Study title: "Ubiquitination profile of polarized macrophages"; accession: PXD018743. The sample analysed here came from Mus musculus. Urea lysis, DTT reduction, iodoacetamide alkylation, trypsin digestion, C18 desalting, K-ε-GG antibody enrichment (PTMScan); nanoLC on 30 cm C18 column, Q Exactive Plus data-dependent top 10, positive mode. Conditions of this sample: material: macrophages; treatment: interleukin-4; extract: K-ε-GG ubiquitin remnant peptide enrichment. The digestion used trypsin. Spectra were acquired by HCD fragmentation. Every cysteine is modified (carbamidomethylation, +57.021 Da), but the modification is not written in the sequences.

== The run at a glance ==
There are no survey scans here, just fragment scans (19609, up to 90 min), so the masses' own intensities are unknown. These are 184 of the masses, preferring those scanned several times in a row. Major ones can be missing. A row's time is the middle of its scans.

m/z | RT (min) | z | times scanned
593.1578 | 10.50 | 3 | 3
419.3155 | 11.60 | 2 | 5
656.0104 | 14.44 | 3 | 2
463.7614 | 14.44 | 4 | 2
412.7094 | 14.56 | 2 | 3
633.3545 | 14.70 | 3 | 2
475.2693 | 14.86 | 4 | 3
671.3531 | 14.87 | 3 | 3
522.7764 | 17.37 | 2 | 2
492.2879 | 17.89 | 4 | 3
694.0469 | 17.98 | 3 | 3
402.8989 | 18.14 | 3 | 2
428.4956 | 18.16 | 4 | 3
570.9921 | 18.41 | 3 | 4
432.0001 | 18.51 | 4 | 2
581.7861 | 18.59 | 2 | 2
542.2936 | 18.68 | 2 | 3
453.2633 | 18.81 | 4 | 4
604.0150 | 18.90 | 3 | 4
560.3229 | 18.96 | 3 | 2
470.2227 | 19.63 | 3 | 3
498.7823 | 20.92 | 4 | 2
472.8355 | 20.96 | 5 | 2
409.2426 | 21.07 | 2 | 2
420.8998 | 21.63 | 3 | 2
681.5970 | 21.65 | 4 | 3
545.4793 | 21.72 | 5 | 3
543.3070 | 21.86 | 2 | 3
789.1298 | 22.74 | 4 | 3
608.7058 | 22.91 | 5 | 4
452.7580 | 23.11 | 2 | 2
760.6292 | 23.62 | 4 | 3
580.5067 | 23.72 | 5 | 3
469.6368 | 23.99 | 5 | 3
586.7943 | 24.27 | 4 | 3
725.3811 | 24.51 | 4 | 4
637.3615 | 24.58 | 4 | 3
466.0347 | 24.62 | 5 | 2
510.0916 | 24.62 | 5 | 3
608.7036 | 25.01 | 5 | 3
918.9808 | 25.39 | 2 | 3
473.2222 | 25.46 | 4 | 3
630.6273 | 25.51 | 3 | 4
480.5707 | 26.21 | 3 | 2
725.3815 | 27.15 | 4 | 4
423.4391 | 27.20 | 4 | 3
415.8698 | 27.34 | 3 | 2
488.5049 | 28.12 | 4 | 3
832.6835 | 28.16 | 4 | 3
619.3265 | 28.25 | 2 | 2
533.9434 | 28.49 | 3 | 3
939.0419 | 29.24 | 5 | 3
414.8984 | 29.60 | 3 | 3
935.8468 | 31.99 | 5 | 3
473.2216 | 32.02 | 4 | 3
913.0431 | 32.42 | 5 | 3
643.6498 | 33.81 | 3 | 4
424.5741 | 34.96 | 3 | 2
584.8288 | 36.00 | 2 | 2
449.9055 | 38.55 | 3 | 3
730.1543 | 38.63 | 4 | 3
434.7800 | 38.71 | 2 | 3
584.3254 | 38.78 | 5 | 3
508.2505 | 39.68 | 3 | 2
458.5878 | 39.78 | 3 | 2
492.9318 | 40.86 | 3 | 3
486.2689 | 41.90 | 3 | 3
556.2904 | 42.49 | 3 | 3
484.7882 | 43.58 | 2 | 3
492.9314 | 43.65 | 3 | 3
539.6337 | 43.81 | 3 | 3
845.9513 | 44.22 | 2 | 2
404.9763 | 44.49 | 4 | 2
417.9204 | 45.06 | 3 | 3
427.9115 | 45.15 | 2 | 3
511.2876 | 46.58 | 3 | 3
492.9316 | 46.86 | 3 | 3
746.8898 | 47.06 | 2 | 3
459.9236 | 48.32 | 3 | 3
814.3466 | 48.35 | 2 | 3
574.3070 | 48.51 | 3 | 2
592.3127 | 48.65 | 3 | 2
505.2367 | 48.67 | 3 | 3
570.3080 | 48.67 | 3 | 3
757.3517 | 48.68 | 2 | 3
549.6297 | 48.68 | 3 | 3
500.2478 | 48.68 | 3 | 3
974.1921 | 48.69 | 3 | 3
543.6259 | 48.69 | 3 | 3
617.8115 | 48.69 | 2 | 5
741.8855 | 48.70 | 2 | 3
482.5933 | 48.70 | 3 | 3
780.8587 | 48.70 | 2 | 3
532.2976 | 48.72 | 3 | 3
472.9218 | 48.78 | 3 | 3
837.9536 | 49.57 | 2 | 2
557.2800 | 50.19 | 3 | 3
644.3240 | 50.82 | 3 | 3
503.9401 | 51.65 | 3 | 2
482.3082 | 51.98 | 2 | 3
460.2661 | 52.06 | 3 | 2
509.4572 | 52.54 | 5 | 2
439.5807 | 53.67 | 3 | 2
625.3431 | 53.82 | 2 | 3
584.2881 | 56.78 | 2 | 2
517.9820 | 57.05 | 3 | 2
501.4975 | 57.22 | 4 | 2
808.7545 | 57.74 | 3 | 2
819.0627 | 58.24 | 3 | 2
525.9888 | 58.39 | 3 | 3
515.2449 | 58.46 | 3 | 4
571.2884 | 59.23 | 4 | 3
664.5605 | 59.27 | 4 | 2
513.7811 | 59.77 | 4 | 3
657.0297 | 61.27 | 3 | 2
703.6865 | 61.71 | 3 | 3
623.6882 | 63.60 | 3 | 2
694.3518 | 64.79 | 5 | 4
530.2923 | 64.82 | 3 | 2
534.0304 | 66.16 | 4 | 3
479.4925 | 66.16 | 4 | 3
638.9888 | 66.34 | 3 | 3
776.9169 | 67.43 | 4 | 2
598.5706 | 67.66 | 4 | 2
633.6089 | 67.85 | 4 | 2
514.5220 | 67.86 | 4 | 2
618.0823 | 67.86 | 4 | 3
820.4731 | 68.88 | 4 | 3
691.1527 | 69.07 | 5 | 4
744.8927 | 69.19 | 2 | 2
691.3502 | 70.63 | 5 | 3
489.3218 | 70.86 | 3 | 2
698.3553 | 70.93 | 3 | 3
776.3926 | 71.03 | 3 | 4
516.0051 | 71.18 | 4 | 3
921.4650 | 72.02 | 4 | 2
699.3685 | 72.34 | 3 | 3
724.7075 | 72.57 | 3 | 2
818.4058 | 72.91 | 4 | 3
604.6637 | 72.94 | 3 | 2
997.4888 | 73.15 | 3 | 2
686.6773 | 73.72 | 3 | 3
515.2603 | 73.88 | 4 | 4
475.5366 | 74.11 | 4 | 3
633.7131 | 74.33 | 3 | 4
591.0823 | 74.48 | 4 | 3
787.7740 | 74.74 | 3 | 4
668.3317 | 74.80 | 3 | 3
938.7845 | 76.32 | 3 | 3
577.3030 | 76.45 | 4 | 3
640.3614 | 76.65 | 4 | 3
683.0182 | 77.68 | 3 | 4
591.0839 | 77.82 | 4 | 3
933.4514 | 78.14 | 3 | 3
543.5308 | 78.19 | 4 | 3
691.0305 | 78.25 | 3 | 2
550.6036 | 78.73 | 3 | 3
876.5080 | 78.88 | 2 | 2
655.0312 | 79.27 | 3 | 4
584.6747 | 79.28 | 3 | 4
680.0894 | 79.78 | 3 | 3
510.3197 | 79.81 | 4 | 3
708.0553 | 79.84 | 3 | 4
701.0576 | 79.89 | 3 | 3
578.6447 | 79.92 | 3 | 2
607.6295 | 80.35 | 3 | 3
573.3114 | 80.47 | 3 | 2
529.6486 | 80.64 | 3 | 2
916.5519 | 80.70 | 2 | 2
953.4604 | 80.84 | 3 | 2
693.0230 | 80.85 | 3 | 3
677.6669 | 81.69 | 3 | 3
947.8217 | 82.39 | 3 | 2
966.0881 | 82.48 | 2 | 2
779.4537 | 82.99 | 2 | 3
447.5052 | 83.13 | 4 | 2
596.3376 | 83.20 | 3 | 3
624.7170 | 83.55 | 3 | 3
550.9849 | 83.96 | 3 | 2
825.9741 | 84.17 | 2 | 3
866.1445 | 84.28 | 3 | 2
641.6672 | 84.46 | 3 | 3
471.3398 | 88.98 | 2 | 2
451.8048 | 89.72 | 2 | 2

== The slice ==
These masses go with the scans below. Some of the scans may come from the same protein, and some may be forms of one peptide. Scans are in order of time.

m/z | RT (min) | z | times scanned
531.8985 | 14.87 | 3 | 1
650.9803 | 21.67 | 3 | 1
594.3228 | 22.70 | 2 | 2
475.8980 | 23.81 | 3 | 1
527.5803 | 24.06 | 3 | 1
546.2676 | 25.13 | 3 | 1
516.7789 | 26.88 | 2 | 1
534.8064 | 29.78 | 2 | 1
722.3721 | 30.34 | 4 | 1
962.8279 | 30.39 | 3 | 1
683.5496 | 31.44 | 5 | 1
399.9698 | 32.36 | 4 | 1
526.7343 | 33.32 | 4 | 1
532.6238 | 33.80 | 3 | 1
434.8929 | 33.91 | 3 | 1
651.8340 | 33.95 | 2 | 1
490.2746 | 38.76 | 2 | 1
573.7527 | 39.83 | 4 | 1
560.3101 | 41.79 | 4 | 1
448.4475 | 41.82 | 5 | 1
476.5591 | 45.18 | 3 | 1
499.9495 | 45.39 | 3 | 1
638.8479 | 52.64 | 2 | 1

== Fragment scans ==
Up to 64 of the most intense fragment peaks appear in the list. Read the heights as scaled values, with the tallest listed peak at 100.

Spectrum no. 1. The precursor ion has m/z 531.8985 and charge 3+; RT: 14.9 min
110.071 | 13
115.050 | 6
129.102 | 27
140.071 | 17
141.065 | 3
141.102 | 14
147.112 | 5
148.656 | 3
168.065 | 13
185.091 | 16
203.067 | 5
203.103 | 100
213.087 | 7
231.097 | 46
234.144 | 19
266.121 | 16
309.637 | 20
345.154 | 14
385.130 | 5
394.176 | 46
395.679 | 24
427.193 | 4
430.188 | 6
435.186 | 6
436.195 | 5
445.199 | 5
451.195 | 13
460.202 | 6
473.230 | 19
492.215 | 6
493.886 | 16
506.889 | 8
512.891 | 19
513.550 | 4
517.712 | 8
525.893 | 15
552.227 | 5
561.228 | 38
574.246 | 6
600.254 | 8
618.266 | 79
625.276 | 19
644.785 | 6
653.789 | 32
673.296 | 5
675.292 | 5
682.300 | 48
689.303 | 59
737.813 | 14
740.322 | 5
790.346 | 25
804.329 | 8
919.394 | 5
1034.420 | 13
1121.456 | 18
Peak annotations:
  147.112 y1
  234.144 y2
  394.176 y3
  266.121 y4²⁺
  618.266 y5
  309.637 y5²⁺
  689.303 y6
  345.154 y6²⁺
  790.346 y7
  395.679 y7²⁺
  919.394 y8
  460.202 y8²⁺
  1034.420 y9
  517.712 y9²⁺
  1121.456 y10
  561.228 y10²⁺
  682.300 y11²⁺
  231.097 b2
  473.230 b3
  675.292 b5
  804.329 b6
  129.102 y1-H2O
  600.254 y5-H2O
  451.195 y8-H2O²⁺
  552.227 y10-H2O²⁺
  673.296 y11-H2O²⁺
  737.813 y12-H2O²⁺
  213.087 b2-H2O
  203.103 a2
  525.893 precursor-H2O³⁺
  203.067 int. SD
  385.130 int. SHC
  574.246 int. EK[GG]SD
  110.071 immonium H
Proposed peptide: TEK[GG]SDETASHCSK [confident]
Protein: C3H1-type domain-containing protein (Zc3h7a, Q3UBH9)

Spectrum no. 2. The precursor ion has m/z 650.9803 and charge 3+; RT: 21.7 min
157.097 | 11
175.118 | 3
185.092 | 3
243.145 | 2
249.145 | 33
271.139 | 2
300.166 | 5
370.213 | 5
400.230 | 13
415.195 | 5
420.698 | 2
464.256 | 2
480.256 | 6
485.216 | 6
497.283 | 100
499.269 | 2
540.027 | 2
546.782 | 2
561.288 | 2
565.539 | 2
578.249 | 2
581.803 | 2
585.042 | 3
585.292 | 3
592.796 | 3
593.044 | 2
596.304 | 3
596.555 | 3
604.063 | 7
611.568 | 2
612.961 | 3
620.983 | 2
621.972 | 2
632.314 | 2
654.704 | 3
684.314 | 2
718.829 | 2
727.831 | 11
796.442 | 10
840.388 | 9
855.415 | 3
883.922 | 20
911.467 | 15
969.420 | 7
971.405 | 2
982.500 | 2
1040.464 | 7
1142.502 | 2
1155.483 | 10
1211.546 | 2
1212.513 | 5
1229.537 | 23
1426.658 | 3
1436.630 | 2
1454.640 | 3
Peak annotations:
  175.118 y1
  400.230 y3
  497.283 y4
  249.145 y4²⁺
  370.213 y5²⁺
  796.442 y6
  911.467 y7
  982.500 y8
  855.415 y14²⁺
  883.922 y15²⁺
  621.972 y16³⁺
  185.092 b2
  499.269 b5
  840.388 b8
  420.698 b8²⁺
  969.420 b9
  485.216 b9²⁺
  1040.464 b10
  1155.483 b11
  578.249 b11²⁺
  1212.513 b12
  1454.640 b13
  727.831 b13²⁺
  480.256 y4-NH3
  1436.630 b13-H2O
  718.829 b13-H2O²⁺
  157.097 a2
  1426.658 a13
  300.166 int. GK[GG]
  415.195 int. DGK[GG]
Proposed peptide: SPGTRPEDEADGK[GG]PPQR [confident]
Protein: Sodium- and chloride-dependent taurine transporter (Slc6a6, O35316)

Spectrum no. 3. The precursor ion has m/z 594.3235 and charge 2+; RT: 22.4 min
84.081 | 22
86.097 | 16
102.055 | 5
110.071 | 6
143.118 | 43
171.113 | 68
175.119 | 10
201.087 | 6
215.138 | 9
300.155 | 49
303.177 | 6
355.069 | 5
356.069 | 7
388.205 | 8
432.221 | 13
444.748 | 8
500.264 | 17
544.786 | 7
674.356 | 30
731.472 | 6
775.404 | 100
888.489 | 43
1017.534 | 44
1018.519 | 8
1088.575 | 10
Peak annotations:
  175.119 y1
  303.177 y2
  432.221 y3
  674.356 y4
  775.404 y5
  388.205 y5²⁺
  888.489 y6
  444.748 y6²⁺
  1017.534 y7
  1088.575 y8
  544.786 y8²⁺
  171.113 b2
  300.155 b3
  500.264 y7-H2O²⁺
  143.118 a2
  201.087 int. AE
  215.138 int. IT
  86.097 immonium L/I
  102.055 immonium E
Proposed peptide: VAEITK[GG]EQR [confident]
Protein: DISP complex protein LRCH3 (Lrch3, Q8BVU0)

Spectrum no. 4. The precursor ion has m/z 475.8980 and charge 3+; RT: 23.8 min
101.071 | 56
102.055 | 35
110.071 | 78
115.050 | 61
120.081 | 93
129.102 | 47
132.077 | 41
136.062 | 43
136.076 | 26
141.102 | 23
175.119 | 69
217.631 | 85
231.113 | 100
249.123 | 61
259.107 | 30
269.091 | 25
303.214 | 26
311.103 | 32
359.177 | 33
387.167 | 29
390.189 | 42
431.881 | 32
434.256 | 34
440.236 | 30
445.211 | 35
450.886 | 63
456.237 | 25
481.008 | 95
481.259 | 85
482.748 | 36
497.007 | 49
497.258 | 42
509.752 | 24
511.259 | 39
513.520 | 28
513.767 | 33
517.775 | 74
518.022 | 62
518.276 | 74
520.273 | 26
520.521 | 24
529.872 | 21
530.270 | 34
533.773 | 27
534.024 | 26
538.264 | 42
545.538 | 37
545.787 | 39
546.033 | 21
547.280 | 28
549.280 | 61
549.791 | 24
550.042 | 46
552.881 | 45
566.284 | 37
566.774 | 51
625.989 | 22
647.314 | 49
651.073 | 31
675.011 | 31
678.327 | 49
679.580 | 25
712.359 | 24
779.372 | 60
Peak annotations:
  175.119 y1
  303.214 y2
  434.256 y3
  217.631 y3²⁺
  549.280 y4
  678.327 y5
  779.372 y6
  390.189 y6²⁺
  511.259 y7²⁺
  647.314 b4
  566.284 y8-H2O²⁺
  566.774 y8-NH3²⁺
  259.107 b2-H2O
  387.167 b3-H2O
  102.055 a1
  249.123 a2
  101.071 immonium Q
  120.081 immonium F
Proposed peptide: EFQK[GG]TEDMKR [confident]
Protein: DISP complex protein LRCH3 (Lrch3, Q8BVU0)

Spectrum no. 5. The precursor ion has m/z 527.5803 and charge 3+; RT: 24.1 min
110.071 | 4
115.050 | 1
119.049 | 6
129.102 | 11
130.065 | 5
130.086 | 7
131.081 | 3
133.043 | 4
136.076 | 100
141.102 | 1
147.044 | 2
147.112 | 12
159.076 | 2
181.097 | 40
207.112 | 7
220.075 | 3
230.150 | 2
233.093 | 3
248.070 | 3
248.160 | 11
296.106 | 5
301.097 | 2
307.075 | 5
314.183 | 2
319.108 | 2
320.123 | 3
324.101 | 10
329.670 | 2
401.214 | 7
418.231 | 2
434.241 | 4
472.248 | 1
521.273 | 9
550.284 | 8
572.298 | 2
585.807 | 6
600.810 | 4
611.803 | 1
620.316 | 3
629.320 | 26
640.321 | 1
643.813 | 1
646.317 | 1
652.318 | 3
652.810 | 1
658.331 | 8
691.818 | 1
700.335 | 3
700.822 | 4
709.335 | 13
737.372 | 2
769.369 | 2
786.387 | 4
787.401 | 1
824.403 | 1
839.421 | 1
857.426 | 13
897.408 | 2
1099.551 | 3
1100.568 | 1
Peak annotations:
  147.112 y1
  248.160 y2
  434.241 y3
  521.273 y4
  658.331 y5
  329.670 y5²⁺
  786.387 y6
  857.426 y7
  550.284 y8²⁺
  585.807 y9²⁺
  629.320 y10²⁺
  709.335 y11²⁺
  324.101 b2
  129.102 y1-H2O
  130.086 y1-NH3
  230.150 y2-H2O
  640.321 y5-H2O
  769.369 y6-NH3
  839.421 y7-H2O
  620.316 y10-H2O²⁺
  700.335 y11-H2O²⁺
  700.822 y11-NH3²⁺
  296.106 a2
  131.081 int. SA-CO
  159.076 int. SA
  220.075 int. CS-CO
  248.070 int. CS
  301.097 int. CSA-H2O
  314.183 int. AK[GG]
  319.108 int. CSA
  401.214 int. SAK[GG]
  472.248 int. SAK[GG]A
  110.071 immonium H
  133.043 immonium C(cam)
  136.076 immonium Y
Proposed peptide: YCSAK[GG]AQHSWTK [confident]
Protein: C3H1-type domain-containing protein (Zc3h7a, Q3UBH9)

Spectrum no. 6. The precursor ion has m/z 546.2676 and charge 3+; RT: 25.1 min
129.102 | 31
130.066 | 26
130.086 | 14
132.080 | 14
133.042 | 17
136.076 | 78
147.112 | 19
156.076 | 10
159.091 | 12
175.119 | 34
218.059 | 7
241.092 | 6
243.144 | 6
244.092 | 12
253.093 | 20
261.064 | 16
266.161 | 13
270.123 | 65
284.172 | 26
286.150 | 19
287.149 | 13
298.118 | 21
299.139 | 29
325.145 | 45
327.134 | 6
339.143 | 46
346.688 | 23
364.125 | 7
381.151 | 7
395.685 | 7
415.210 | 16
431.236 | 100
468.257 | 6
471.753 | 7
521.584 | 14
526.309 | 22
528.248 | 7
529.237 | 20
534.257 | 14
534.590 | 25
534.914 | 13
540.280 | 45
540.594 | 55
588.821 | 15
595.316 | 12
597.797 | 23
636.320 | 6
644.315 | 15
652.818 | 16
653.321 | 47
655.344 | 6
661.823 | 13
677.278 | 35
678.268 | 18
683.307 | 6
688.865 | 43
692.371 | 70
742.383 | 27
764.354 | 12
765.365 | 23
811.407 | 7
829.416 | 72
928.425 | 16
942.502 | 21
Peak annotations:
  147.112 y1
  284.172 y2
  526.309 y3
  655.344 y4
  742.383 y5
  829.416 y6
  415.210 y6²⁺
  942.502 y7
  471.753 y7²⁺
  540.280 y8²⁺
  597.797 y9²⁺
  661.823 y10²⁺
  129.102 y1-H2O
  130.086 y1-NH3
  266.161 y2-H2O
  811.407 y6-H2O
  652.818 y10-H2O²⁺
  653.321 y10-NH3²⁺
  298.118 b2-NH3
  677.278 b5-H2O
  678.268 b5-NH3
  339.143 b5-H2O²⁺
  395.685 b6-H2O²⁺
  287.149 a2
  540.594 precursor-NH3³⁺
  381.151 int. QDH
  159.091 immonium W
Proposed peptide: QWQDHISSEK[GG]HK [confident]
Protein: C3H1-type domain-containing protein (Zc3h7a, Q3UBH9)

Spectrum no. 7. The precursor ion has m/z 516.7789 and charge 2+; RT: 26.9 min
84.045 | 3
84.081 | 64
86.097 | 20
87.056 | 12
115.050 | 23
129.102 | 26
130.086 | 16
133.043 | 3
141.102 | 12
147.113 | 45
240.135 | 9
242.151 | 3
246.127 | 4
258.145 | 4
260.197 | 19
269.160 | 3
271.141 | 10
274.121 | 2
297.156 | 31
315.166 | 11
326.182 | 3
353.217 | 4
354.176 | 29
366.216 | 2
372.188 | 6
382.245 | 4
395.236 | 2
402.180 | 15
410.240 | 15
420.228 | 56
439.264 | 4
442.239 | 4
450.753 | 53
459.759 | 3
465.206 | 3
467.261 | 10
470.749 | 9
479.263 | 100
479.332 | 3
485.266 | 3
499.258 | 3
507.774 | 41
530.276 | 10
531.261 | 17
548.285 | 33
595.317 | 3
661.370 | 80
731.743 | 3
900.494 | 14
Peak annotations:
  147.113 y1
  260.197 y2
  420.228 y3
  548.285 y4
  661.370 y5
  372.188 b2
  129.102 y1-H2O
  130.086 y1-NH3
  530.276 y4-H2O
  531.261 y4-NH3
  354.176 b2-H2O
  467.261 b3-H2O
  595.317 b4-H2O
  507.774 precursor-H2O²⁺
  242.151 int. LQ
  246.127 int. CL-CO
  274.121 int. CL
  402.180 int. LQC
  84.045 immonium E-H2O
  84.081 immonium K-NH3
  86.097 immonium L/I
  133.043 immonium C(cam)
Proposed peptide: EK[GG]LQCLK [confident]
Protein: Sodium- and chloride-dependent taurine transporter (Slc6a6, O35316)

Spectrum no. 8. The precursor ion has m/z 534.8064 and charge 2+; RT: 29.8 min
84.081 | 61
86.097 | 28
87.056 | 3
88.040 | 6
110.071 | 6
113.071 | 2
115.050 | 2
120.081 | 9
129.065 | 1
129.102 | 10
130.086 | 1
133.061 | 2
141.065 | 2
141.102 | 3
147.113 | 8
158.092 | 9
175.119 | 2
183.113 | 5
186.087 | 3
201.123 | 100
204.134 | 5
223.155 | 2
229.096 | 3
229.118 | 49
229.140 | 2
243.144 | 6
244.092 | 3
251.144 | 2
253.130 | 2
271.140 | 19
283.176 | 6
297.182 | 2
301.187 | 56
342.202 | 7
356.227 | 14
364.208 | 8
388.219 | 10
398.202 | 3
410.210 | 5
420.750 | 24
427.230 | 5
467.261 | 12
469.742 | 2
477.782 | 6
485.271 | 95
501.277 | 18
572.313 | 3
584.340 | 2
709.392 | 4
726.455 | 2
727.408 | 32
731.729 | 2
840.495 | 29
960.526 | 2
Peak annotations:
  147.113 y1
  204.134 y2
  301.187 y3
  388.219 y4
  485.271 y5
  727.408 y6
  364.208 y6²⁺
  840.495 y7
  420.750 y7²⁺
  229.118 b2
  342.202 b3
  584.340 b4
  129.102 y1-H2O
  130.086 y1-NH3
  283.176 y3-H2O
  467.261 y5-H2O
  709.392 y6-H2O
  88.040 a1
  201.123 a2
  356.227 int. LK[GG]
  427.230 int. K[GG]PS
  84.081 immonium K-NH3
  86.097 immonium L/I
Proposed peptide: DILK[GG]PSPGK [confident]
Protein: Sodium- and chloride-dependent taurine transporter (Slc6a6, O35316)

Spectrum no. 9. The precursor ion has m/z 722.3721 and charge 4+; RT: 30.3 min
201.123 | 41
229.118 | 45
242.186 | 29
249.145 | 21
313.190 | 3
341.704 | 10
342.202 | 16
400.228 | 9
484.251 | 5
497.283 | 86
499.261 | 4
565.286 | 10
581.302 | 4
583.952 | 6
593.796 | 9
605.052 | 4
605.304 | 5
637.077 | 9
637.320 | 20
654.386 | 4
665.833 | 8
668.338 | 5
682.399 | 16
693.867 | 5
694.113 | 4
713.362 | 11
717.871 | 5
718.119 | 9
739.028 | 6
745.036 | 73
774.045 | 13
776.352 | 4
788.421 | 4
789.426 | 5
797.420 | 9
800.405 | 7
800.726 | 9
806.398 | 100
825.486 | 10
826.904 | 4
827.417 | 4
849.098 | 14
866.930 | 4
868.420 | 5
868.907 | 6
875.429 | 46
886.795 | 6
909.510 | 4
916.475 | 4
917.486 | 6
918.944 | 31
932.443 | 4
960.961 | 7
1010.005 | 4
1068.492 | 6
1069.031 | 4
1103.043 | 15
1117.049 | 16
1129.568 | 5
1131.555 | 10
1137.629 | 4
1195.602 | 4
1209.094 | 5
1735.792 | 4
Against scan 2, the neutral mass is about 935.54 Da heavier. Shared peaks include that scan's y3, y4 and y4²⁺. Moved by the same mass, divided by the ion's charge: that scan's b13²⁺ to 1195.602 (b22²⁺ here).
Peak annotations:
  400.228 y3
  497.283 y4
  249.145 y4²⁺
  313.190 y5²⁺
  682.399 y6
  341.704 y6²⁺
  797.420 y7
  499.261 y9²⁺
  826.904 y15²⁺
  875.429 y16²⁺
  583.952 y16³⁺
  918.944 y17²⁺
  1117.049 y20²⁺
  745.036 y20³⁺
  774.045 y21³⁺
  1209.094 y22²⁺
  806.398 y22³⁺
  849.098 y23³⁺
  637.077 y23⁴⁺
  886.795 y24³⁺
  229.118 b2
  342.202 b3
  654.386 b6
  1137.629 b10
  1010.005 b18²⁺
  1103.043 b20²⁺
  1131.555 b21²⁺
  1195.602 b22²⁺
  201.123 a2
  717.871 precursor-H2O⁴⁺
  718.119 precursor-NH3⁴⁺
  242.186 int. LK
  484.251 int. SPGK[GG]
  581.302 int. PSPGK[GG]
  668.338 int. PSPGK[GG]S
Proposed peptide: DILKPSPGK[GG]SPGTRPEDEADGKPPQR [confident]
Protein: Sodium- and chloride-dependent taurine transporter (Slc6a6, O35316)

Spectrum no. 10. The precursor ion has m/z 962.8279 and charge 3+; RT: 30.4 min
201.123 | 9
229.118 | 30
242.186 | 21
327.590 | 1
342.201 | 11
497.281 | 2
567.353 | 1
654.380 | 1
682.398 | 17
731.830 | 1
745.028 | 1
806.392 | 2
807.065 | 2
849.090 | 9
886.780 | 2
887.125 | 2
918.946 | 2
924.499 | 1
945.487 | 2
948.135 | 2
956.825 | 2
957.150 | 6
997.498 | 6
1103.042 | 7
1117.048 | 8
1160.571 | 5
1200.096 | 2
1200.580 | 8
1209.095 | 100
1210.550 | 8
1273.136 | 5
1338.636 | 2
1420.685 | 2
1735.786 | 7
The same neutral mass as scan 9, in a different charge state and at about the same time. Shared peaks include that scan's b6, b20²⁺, y4, y6, y17²⁺, y20²⁺, y22²⁺ and y23³⁺.
Peak annotations:
  497.281 y4
  682.398 y6
  997.498 y9
  1338.636 y12
  918.946 y17²⁺
  1117.048 y20²⁺
  1160.571 y21²⁺
  1209.095 y22²⁺
  1273.136 y23²⁺
  849.090 y23³⁺
  229.118 b2
  342.201 b3
  567.353 b5
  654.380 b6
  945.487 b17²⁺
  1103.042 b20²⁺
  1200.096 y22-H2O²⁺
  1200.580 y22-NH3²⁺
  201.123 a2
  956.825 precursor-H2O³⁺
  957.150 precursor-NH3³⁺
  242.186 int. LK
Proposed peptide: DILKPSPGK[GG]SPGTRPEDEADGKPPQR [fairly confident]
Protein: Sodium- and chloride-dependent taurine transporter (Slc6a6, O35316)

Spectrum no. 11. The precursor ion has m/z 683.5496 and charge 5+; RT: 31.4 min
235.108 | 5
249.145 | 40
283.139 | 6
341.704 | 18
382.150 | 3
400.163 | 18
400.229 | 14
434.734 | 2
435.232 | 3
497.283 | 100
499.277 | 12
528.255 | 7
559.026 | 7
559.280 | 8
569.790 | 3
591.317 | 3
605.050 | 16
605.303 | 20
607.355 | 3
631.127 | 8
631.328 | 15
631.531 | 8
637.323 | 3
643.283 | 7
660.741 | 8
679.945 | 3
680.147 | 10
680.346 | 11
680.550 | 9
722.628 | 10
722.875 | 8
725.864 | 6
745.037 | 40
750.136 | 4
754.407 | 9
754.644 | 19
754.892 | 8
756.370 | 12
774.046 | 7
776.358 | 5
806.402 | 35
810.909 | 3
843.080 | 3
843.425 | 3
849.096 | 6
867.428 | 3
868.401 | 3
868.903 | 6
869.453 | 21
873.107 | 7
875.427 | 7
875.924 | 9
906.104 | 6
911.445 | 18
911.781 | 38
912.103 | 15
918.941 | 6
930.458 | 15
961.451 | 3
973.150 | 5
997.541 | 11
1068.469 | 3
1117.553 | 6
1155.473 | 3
Compared with scan 10, this peptide measures about 527.25 Da heavier. The peaks in common include that scan's y4, y17²⁺ and y23³⁺. Shifted by that mass: scan 10's b2 to 756.370 (b6 here), b3 to 869.453 (b7 here).
Peak annotations:
  400.229 y3
  497.283 y4
  249.145 y4²⁺
  341.704 y6²⁺
  434.734 y8²⁺
  875.427 y16²⁺
  918.941 y17²⁺
  745.037 y20³⁺
  774.046 y21³⁺
  849.096 y23³⁺
  631.127 y28⁵⁺
  400.163 b3
  528.255 b4
  643.283 b5
  756.370 b6
  869.453 b7
  435.232 b7²⁺
  997.541 b8
  499.277 b8²⁺
  591.317 b10²⁺
  806.402 b21³⁺
  873.107 b23³⁺
  911.445 b24³⁺
  930.458 b25³⁺
  973.150 b26³⁺
  382.150 b3-H2O
  631.328 b11-NH3²⁺
  235.108 a2
  679.945 precursor-H2O⁵⁺
  680.147 precursor-NH3⁵⁺
  680.346 precursor-NH3⁵⁺ M+1
  680.550 precursor-NH3⁵⁺ M+2
  875.924 y16²⁺ M+1
  911.781 b24³⁺ M+1
Proposed peptide: DFHKDILKPSPGK[GG]SPGTRPEDEADGKPPQR [fairly confident]
Protein: Sodium- and chloride-dependent taurine transporter (Slc6a6, O35316)

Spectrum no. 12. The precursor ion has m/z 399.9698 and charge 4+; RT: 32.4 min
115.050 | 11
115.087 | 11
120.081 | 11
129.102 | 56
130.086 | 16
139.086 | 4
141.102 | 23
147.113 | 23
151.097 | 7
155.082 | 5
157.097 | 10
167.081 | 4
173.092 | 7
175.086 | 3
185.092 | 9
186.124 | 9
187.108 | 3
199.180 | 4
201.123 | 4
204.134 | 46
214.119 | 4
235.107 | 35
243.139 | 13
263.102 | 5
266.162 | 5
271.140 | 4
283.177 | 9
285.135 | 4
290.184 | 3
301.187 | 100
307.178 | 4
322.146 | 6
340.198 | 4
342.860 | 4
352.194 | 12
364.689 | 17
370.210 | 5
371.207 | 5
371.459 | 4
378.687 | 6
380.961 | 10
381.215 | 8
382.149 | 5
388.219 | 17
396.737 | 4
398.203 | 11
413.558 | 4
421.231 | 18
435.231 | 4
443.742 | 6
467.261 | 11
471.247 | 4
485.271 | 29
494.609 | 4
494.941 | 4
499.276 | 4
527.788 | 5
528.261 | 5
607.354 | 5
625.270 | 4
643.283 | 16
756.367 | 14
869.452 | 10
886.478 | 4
Peak annotations:
  147.113 y1
  204.134 y2
  301.187 y3
  151.097 y3²⁺
  388.219 y4
  485.271 y5
  243.139 y5²⁺
  263.102 b2
  528.261 b4
  643.283 b5
  322.146 b5²⁺
  756.367 b6
  378.687 b6²⁺
  869.452 b7
  435.231 b7²⁺
  129.102 y1-H2O
  130.086 y1-NH3
  186.124 y2-H2O
  187.108 y2-NH3
  283.177 y3-H2O
  370.210 y4-H2O
  467.261 y5-H2O
  382.149 b3-H2O
  625.270 b5-H2O
  235.107 a2
  155.082 int. PG
  157.097 int. PS-CO
  167.081 int. PS-H2O
  185.092 int. PS
  266.162 int. HK
  285.135 int. FH
  340.198 int. K[GG]P
  120.081 immonium F
Proposed peptide: DFHKDILK[GG]PSPGK isolated at M+1 [confident]
Protein: Sodium- and chloride-dependent taurine transporter (Slc6a6, O35316)

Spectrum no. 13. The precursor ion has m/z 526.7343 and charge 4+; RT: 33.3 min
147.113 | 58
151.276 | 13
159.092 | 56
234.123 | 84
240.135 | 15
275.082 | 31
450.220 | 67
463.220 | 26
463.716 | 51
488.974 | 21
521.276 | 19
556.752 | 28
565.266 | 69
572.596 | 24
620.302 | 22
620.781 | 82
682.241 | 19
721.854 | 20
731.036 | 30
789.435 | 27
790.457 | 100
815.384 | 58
Peak annotations:
  147.113 y1
  450.220 y4
  234.123 y6³⁺
  815.384 y7
  565.266 y9²⁺
  572.596 y13³⁺
  275.082 b2
  463.220 y8-H2O²⁺
  463.716 y8-NH3²⁺
  556.752 y9-NH3²⁺
  620.302 y10-H2O²⁺
  620.781 y10-NH3²⁺
  159.092 immonium W
Proposed peptide: NCNSEK[GG]QWQDHISSEK [fairly confident]
Protein: C3H1-type domain-containing protein (Zc3h7a, Q3UBH9)

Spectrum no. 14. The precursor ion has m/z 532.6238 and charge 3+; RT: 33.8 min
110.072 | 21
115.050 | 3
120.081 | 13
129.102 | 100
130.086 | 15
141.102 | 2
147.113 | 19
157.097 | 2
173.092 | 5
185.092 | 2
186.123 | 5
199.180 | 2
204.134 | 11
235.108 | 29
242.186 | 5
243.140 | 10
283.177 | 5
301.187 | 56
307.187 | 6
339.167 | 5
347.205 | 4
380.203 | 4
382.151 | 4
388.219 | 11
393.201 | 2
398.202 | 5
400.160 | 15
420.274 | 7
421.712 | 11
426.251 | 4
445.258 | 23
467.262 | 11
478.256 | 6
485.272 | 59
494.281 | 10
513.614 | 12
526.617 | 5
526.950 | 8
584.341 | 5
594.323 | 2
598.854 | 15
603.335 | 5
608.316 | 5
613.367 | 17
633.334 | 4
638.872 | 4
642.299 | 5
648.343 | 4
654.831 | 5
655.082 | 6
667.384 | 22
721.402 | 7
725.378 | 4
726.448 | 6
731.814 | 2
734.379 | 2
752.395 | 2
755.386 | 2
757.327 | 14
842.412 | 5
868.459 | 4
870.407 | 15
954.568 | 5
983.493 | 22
Compared with scan 8, the neutral mass is about 527.25 Da heavier. Recurring here: that scan's y1, y2, y3, y4 and y5.
Peak annotations:
  147.113 y1
  204.134 y2
  301.187 y3
  388.219 y4
  485.272 y5
  243.140 y5²⁺
  613.367 y6
  307.187 y6²⁺
  726.448 y7
  420.274 y8²⁺
  954.568 y9
  598.854 y10²⁺
  667.384 y11²⁺
  445.258 y11³⁺
  494.281 y12³⁺
  400.160 b3
  642.299 b4
  757.327 b5
  870.407 b6
  983.493 b7
  648.343 b10²⁺
  725.378 b12²⁺
  129.102 y1-H2O
  130.086 y1-NH3
  186.123 y2-H2O
  283.177 y3-H2O
  467.262 y5-H2O
  382.151 b3-H2O
  235.108 a2
  842.412 a6
  526.617 precursor-H2O³⁺
  526.950 precursor-NH3³⁺
  157.097 int. PS-CO
  185.092 int. PS
  242.186 int. LK
  339.167 int. PSPG
  380.203 int. HK[GG]
  584.341 int. K[GG]DIL
  608.316 int. HK[GG]DI
  110.072 immonium H
  120.081 immonium F
Proposed peptide: DFHK[GG]DILKPSPGK [confident]
Protein: Sodium- and chloride-dependent taurine transporter (Slc6a6, O35316)

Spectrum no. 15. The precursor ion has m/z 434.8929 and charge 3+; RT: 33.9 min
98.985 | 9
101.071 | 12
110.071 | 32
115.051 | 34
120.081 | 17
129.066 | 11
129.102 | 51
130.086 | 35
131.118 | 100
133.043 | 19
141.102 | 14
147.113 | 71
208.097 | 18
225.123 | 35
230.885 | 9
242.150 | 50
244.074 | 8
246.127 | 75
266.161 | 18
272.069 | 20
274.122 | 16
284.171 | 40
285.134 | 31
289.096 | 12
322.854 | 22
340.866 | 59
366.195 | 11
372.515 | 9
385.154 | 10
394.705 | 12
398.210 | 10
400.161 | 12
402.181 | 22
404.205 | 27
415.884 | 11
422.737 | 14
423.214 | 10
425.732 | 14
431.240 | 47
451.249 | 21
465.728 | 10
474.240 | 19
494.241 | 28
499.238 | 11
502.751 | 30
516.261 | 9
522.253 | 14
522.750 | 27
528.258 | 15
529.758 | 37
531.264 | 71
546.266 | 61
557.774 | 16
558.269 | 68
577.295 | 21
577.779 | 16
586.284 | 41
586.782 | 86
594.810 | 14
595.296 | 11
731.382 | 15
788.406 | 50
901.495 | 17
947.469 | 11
Peak annotations:
  147.113 y1
  284.171 y2
  431.240 y3
  546.266 y4
  788.406 y5
  394.705 y5²⁺
  901.495 y6
  451.249 y6²⁺
  531.264 y7²⁺
  595.296 y8²⁺
  242.150 b2
  402.181 b3
  129.102 y1-H2O
  130.086 y1-NH3
  266.161 y2-H2O
  528.258 y4-H2O
  522.253 y7-H2O²⁺
  522.750 y7-NH3²⁺
  586.284 y8-H2O²⁺
  586.782 y8-NH3²⁺
  225.123 b2-NH3
  385.154 b3-NH3
  246.127 int. CL-CO
  274.122 int. CL
  285.134 int. FH
  289.096 int. QC
  400.161 int. DFH
  516.261 int. CLK[GG]
  101.071 immonium Q
  110.071 immonium H
  120.081 immonium F
  133.043 immonium C(cam)
Proposed peptide: LQCLK[GG]DFHK [confident]
Protein: Sodium- and chloride-dependent taurine transporter (Slc6a6, O35316)

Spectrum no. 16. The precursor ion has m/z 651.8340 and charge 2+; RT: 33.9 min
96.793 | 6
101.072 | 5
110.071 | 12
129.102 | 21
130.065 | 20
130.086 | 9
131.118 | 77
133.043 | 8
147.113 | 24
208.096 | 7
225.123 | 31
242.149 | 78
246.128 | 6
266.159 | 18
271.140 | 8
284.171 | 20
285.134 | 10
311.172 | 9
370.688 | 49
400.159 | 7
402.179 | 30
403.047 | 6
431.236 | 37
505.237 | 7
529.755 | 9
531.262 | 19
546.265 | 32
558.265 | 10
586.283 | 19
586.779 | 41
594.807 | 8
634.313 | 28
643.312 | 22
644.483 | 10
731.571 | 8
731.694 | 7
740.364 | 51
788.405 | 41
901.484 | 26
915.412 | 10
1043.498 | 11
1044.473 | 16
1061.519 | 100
The same neutral mass as scan 15, at another charge and at about the same time. Shared peaks include scan 15's b3, y1, y2, y3, y4, y5, y6 and y7²⁺.
Peak annotations:
  147.113 y1
  284.171 y2
  431.236 y3
  546.265 y4
  788.405 y5
  901.484 y6
  1061.519 y7
  531.262 y7²⁺
  242.149 b2
  402.179 b3
  129.102 y1-H2O
  130.086 y1-NH3
  266.159 y2-H2O
  1043.498 y7-H2O
  586.283 y8-H2O²⁺
  586.779 y8-NH3²⁺
  225.123 b2-NH3
  370.688 b5-NH3²⁺
  643.312 precursor-NH3²⁺
  285.134 int. FH
  400.159 int. DFH
  505.237 int. K[GG]DF
  101.072 immonium Q
  110.071 immonium H
  133.043 immonium C(cam)
Proposed peptide: LQCLK[GG]DFHK [confident]
Protein: Sodium- and chloride-dependent taurine transporter (Slc6a6, O35316)

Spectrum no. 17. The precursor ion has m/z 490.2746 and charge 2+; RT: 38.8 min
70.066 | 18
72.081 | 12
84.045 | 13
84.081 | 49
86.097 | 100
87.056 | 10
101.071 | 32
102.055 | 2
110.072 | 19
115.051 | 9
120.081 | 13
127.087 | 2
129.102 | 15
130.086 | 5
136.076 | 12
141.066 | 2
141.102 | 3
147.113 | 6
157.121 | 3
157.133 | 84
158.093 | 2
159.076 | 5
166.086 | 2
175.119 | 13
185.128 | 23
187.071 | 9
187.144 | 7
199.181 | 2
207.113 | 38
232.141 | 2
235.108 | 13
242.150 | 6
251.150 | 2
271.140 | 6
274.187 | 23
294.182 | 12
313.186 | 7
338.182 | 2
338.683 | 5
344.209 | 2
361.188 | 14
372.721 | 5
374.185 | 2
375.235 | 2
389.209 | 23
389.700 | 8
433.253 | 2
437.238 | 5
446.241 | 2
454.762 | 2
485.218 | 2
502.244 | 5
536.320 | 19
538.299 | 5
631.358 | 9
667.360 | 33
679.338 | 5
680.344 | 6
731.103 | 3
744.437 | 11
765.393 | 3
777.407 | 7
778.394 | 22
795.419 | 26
Peak annotations:
  147.113 y1
  294.182 y2
  536.320 y3
  667.360 y4
  795.419 y5
  185.128 b2
  313.186 b3
  129.102 y1-H2O
  130.086 y1-NH3
  778.394 y5-NH3
  389.700 y5-NH3²⁺
  446.241 y6-NH3²⁺
  157.133 a2
  242.150 int. LQ
  374.185 int. MK[GG]
  502.244 int. QMK[GG]
  84.045 immonium Q-NH3
  84.081 immonium K-NH3
  86.097 immonium L/I
  101.071 immonium Q
  120.081 immonium F
Proposed peptide: ALQMK[GG]FK [confident]
Protein: C3H1-type domain-containing protein (Zc3h7a, Q3UBH9)

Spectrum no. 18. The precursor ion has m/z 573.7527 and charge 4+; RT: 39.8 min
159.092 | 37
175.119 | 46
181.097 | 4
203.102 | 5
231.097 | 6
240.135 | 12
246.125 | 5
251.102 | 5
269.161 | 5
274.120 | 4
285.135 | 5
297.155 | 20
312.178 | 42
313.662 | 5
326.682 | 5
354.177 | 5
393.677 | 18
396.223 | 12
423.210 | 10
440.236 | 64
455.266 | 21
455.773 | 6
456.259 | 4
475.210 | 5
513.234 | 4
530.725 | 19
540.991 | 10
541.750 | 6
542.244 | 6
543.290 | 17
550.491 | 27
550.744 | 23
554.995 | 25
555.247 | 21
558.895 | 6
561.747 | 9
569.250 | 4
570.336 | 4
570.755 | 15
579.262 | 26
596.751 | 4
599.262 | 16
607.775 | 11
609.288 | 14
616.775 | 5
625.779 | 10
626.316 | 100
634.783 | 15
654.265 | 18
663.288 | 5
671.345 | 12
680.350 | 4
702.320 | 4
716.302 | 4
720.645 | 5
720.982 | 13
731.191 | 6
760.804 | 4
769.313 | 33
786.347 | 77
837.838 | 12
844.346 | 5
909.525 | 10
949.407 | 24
Peak annotations:
  175.119 y1
  312.178 y2
  440.236 y3
  626.316 y4
  313.662 y4²⁺
  786.347 y5
  393.677 y5²⁺
  949.407 y6
  475.210 y6²⁺
  596.751 y8²⁺
  654.265 y9²⁺
  769.313 y11²⁺
  837.838 y12²⁺
  558.895 y12³⁺
  423.210 y3-NH3
  609.288 y4-NH3
  530.725 y7-NH3²⁺
  760.804 y11-NH3²⁺
  354.177 b2-H2O
  541.750 b8-H2O²⁺
  542.244 b8-NH3²⁺
  599.262 b9-H2O²⁺
  663.288 b10-H2O²⁺
  569.250 precursor-H2O⁴⁺
  203.102 int. TE-CO
  231.097 int. TE
  285.135 int. FH
  159.092 immonium W
Proposed peptide: EK[GG]VFHTEDDQYCWQHR [confident]
Protein: C3H1-type domain-containing protein (Zc3h7a, Q3UBH9)

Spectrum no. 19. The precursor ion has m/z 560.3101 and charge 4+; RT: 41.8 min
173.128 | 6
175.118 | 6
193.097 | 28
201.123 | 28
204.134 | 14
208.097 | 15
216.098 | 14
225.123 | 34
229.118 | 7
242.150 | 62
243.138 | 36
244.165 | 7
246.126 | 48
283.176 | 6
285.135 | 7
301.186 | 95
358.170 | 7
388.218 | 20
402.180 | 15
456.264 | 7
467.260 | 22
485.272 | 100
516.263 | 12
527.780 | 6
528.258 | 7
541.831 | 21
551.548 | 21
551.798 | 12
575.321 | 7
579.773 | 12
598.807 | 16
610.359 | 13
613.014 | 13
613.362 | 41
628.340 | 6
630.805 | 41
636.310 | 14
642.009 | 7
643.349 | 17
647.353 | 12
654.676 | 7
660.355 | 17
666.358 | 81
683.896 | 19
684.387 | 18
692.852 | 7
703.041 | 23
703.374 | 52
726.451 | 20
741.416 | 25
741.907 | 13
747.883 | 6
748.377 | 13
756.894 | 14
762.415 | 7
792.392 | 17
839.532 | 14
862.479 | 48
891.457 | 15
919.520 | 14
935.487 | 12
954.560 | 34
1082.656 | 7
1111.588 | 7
Compared with scan 14, this peptide measures about 642.36 Da heavier. The peaks in common include scan 14's y2, y3, y4, y5, y5²⁺, y6, y7 and y9.
Peak annotations:
  204.134 y2
  301.186 y3
  388.218 y4
  485.272 y5
  243.138 y5²⁺
  613.362 y6
  726.451 y7
  839.532 y8
  954.560 y9
  1082.656 y10
  541.831 y10²⁺
  610.359 y11²⁺
  683.896 y12²⁺
  456.264 y12³⁺
  741.416 y13²⁺
  862.479 y14²⁺
  575.321 y14³⁺
  613.014 y15³⁺
  666.358 y16³⁺
  242.150 b2
  402.180 b3
  283.176 y3-H2O
  467.260 y5-H2O
  225.123 b2-NH3
  747.883 b11-H2O²⁺
  748.377 b11-NH3²⁺
  201.123 int. DI-CO
  229.118 int. DI
  285.135 int. FH
  358.170 int. K[GG]D
  516.263 int. CLK[GG]
  528.258 int. DFHK
Proposed peptide: LQCLK[GG]DFHKDILKPSPGK [fairly confident]
Protein: Sodium- and chloride-dependent taurine transporter (Slc6a6, O35316)

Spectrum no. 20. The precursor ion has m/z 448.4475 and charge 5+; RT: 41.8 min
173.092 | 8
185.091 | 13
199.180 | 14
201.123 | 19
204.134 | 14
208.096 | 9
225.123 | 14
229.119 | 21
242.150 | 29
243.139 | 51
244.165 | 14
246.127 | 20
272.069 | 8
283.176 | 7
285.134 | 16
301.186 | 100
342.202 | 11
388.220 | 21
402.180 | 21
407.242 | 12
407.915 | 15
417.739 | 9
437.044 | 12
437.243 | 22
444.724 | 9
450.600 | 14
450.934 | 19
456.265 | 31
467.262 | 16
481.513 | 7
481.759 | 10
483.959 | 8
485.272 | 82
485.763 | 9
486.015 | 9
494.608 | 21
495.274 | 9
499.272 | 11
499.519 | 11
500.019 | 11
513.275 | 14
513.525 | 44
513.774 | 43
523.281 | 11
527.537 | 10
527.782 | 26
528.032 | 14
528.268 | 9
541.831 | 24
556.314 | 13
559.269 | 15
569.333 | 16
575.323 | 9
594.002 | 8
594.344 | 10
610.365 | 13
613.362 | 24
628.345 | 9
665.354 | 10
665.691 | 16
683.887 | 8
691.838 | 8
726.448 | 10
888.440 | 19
The same neutral mass as scan 19, at another charge and at about the same time. Recurring here: that scan's y5²⁺, y6, y7, y10²⁺, y11²⁺, y12²⁺, y12³⁺ and y14³⁺.
Peak annotations:
  204.134 y2
  301.186 y3
  388.220 y4
  485.272 y5
  243.139 y5²⁺
  613.362 y6
  726.448 y7
  541.831 y10²⁺
  610.365 y11²⁺
  407.242 y11³⁺
  683.887 y12²⁺
  456.265 y12³⁺
  494.608 y13³⁺
  575.323 y14³⁺
  242.150 b2
  402.180 b3
  283.176 y3-H2O
  467.262 y5-H2O
  225.123 b2-NH3
  185.091 int. PS
  201.123 int. DI-CO
  229.119 int. DI
  285.134 int. FH
  342.202 int. DIL
Proposed peptide: LQCLK[GG]DFHKDILKPSPGK [fairly confident]
Protein: Sodium- and chloride-dependent taurine transporter (Slc6a6, O35316)

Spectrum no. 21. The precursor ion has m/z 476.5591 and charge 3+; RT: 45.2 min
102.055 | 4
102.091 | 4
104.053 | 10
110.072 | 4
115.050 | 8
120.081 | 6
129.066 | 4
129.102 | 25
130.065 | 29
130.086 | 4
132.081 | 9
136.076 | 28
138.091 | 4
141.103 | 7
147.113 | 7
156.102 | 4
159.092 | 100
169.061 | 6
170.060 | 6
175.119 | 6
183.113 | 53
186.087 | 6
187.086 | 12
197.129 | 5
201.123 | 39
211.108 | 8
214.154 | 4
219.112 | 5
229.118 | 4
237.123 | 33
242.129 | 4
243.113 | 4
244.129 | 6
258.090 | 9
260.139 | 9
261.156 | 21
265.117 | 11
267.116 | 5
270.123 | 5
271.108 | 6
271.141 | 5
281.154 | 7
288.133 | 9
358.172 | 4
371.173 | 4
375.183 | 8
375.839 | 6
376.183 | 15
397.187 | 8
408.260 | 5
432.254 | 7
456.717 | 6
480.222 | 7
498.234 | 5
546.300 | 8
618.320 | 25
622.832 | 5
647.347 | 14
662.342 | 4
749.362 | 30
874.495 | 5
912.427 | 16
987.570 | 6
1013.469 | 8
Peak annotations:
  147.113 y1
  261.156 y2
  376.183 y3
  618.320 y4
  749.362 y5
  375.183 y5²⁺
  912.427 y6
  456.717 y6²⁺
  1013.469 y7
  229.118 b2
  129.102 y1-H2O
  130.086 y1-NH3
  244.129 y2-NH3
  358.172 y3-H2O
  211.108 b2-H2O
  397.187 b3-H2O
  498.234 b4-H2O
  102.055 a1
  201.123 a2
  237.123 int. TY-CO
  260.139 int. WT-CO
  265.117 int. TY
  270.123 int. WT-H2O
  288.133 int. WT
  104.053 immonium M
  136.076 immonium Y
  159.092 immonium W
Proposed peptide: EVWTYMK[GG]DNK [confident]
Protein: C3H1-type domain-containing protein (Zc3h7a, Q3UBH9)

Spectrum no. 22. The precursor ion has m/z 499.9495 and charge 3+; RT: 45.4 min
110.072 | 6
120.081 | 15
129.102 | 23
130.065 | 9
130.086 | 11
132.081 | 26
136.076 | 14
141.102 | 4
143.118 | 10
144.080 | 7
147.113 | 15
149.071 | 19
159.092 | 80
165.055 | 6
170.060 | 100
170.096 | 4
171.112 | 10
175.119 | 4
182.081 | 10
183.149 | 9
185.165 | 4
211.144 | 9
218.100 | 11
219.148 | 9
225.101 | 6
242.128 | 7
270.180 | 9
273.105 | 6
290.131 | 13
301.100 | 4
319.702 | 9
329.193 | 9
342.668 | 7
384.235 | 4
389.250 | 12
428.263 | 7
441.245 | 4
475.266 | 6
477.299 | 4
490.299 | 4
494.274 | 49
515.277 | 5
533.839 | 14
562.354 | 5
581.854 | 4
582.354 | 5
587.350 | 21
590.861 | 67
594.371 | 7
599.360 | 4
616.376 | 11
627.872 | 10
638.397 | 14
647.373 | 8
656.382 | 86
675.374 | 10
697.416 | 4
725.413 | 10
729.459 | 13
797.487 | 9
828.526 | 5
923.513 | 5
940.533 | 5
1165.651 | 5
Peak annotations:
  147.113 y1
  389.250 y2
  490.299 y3
  587.350 y4
  797.487 y6
  477.299 y7²⁺
  533.839 y8²⁺
  590.861 y9²⁺
  656.382 y10²⁺
  129.102 y1-H2O
  130.086 y1-NH3
  581.854 y9-H2O²⁺
  647.373 y10-H2O²⁺
  342.668 b5-NH3²⁺
  290.131 a2
  494.274 precursor-NH3³⁺
  183.149 int. PL-CO
  211.144 int. PL
  384.235 int. NIR
  441.245 int. PTK[GG]
  515.277 int. MNIR
  159.092 immonium W
  582.354 y9-H2O²⁺ M+1
Proposed peptide: WMNIRPLPTK[GG]K [confident]
Protein: C3H1-type domain-containing protein (Zc3h7a, Q3UBH9)

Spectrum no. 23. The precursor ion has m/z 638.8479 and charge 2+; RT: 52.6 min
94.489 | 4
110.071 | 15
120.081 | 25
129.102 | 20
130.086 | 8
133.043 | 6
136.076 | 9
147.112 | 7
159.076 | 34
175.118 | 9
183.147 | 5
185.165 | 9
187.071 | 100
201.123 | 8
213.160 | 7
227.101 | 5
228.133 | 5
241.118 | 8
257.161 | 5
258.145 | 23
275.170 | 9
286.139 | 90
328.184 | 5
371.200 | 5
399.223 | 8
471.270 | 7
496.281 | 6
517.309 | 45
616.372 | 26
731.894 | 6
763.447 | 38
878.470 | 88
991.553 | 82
Peak annotations:
  147.112 y1
  275.170 y2
  517.309 y3
  616.372 y4
  763.447 y5
  878.470 y6
  991.553 y7
  496.281 y7²⁺
  187.071 b2
  286.139 b3
  399.223 b4
  129.102 y1-H2O
  130.086 y1-NH3
  257.161 y2-H2O
  159.076 a2
  258.145 a3
  185.165 int. VL-CO
  213.160 int. VL
  328.184 int. VLD
  371.200 int. K[GG]Q
  120.081 immonium F
Proposed peptide: DAVLDFVK[GG]QK [confident]
Protein: DISP complex protein LRCH3 (Lrch3, Q8BVU0)

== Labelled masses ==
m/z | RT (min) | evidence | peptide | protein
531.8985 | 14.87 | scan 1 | TEK[GG]SDETASHCSK | Zc3h7a
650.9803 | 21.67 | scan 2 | SPGTRPEDEADGK[GG]PPQR | Slc6a6
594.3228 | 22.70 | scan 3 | VAEITK[GG]EQR | Lrch3
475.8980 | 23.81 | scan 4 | EFQK[GG]TEDMKR | Lrch3
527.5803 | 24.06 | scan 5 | YCSAK[GG]AQHSWTK | Zc3h7a
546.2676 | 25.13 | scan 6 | QWQDHISSEK[GG]HK | Zc3h7a
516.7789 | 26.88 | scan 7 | EK[GG]LQCLK | Slc6a6
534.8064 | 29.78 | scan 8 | DILK[GG]PSPGK | Slc6a6
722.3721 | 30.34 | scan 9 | DILKPSPGK[GG]SPGTRPEDEADGKPPQR | Slc6a6
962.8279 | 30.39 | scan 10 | DILKPSPGK[GG]SPGTRPEDEADGKPPQR | Slc6a6
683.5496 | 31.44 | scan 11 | DFHKDILKPSPGK[GG]SPGTRPEDEADGKPPQR | Slc6a6
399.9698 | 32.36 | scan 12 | DFHKDILK[GG]PSPGK isolated at M+1 | Slc6a6
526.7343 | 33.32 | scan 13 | NCNSEK[GG]QWQDHISSEK | Zc3h7a
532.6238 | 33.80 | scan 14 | DFHK[GG]DILKPSPGK | Slc6a6
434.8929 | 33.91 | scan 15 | LQCLK[GG]DFHK | Slc6a6
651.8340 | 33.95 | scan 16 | LQCLK[GG]DFHK | Slc6a6
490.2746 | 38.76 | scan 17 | ALQMK[GG]FK | Zc3h7a
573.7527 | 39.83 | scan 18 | EK[GG]VFHTEDDQYCWQHR | Zc3h7a
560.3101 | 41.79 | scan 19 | LQCLK[GG]DFHKDILKPSPGK | Slc6a6
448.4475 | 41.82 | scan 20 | LQCLK[GG]DFHKDILKPSPGK | Slc6a6
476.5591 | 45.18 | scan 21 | EVWTYMK[GG]DNK | Zc3h7a
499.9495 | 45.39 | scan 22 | WMNIRPLPTK[GG]K | Zc3h7a
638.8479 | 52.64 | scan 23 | DAVLDFVK[GG]QK | Lrch3

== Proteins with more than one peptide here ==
- Scans 1, 5, 6, 13, 17, 18, 21 and 22: 8 peptides of C3H1-type domain-containing protein (Zc3h7a, Q3UBH9). These scans cover residues 729-740, 755-765, 799-808, 825-837, 864-897 and 938-944 of its 970 residues.
- Scans 2, 7, 8, 9, 10, 11, 12, 14, 15, 16, 19 and 20: 8 peptides of Sodium- and chloride-dependent taurine transporter (Slc6a6, O35316). These scans cover residues 5-41 of its 621 residues.
- Scans 3, 4 and 23: 3 peptides of DISP complex protein LRCH3 (Lrch3, Q8BVU0). These scans cover residues 339-347, 428-437 and 503-512 of its 778 residues.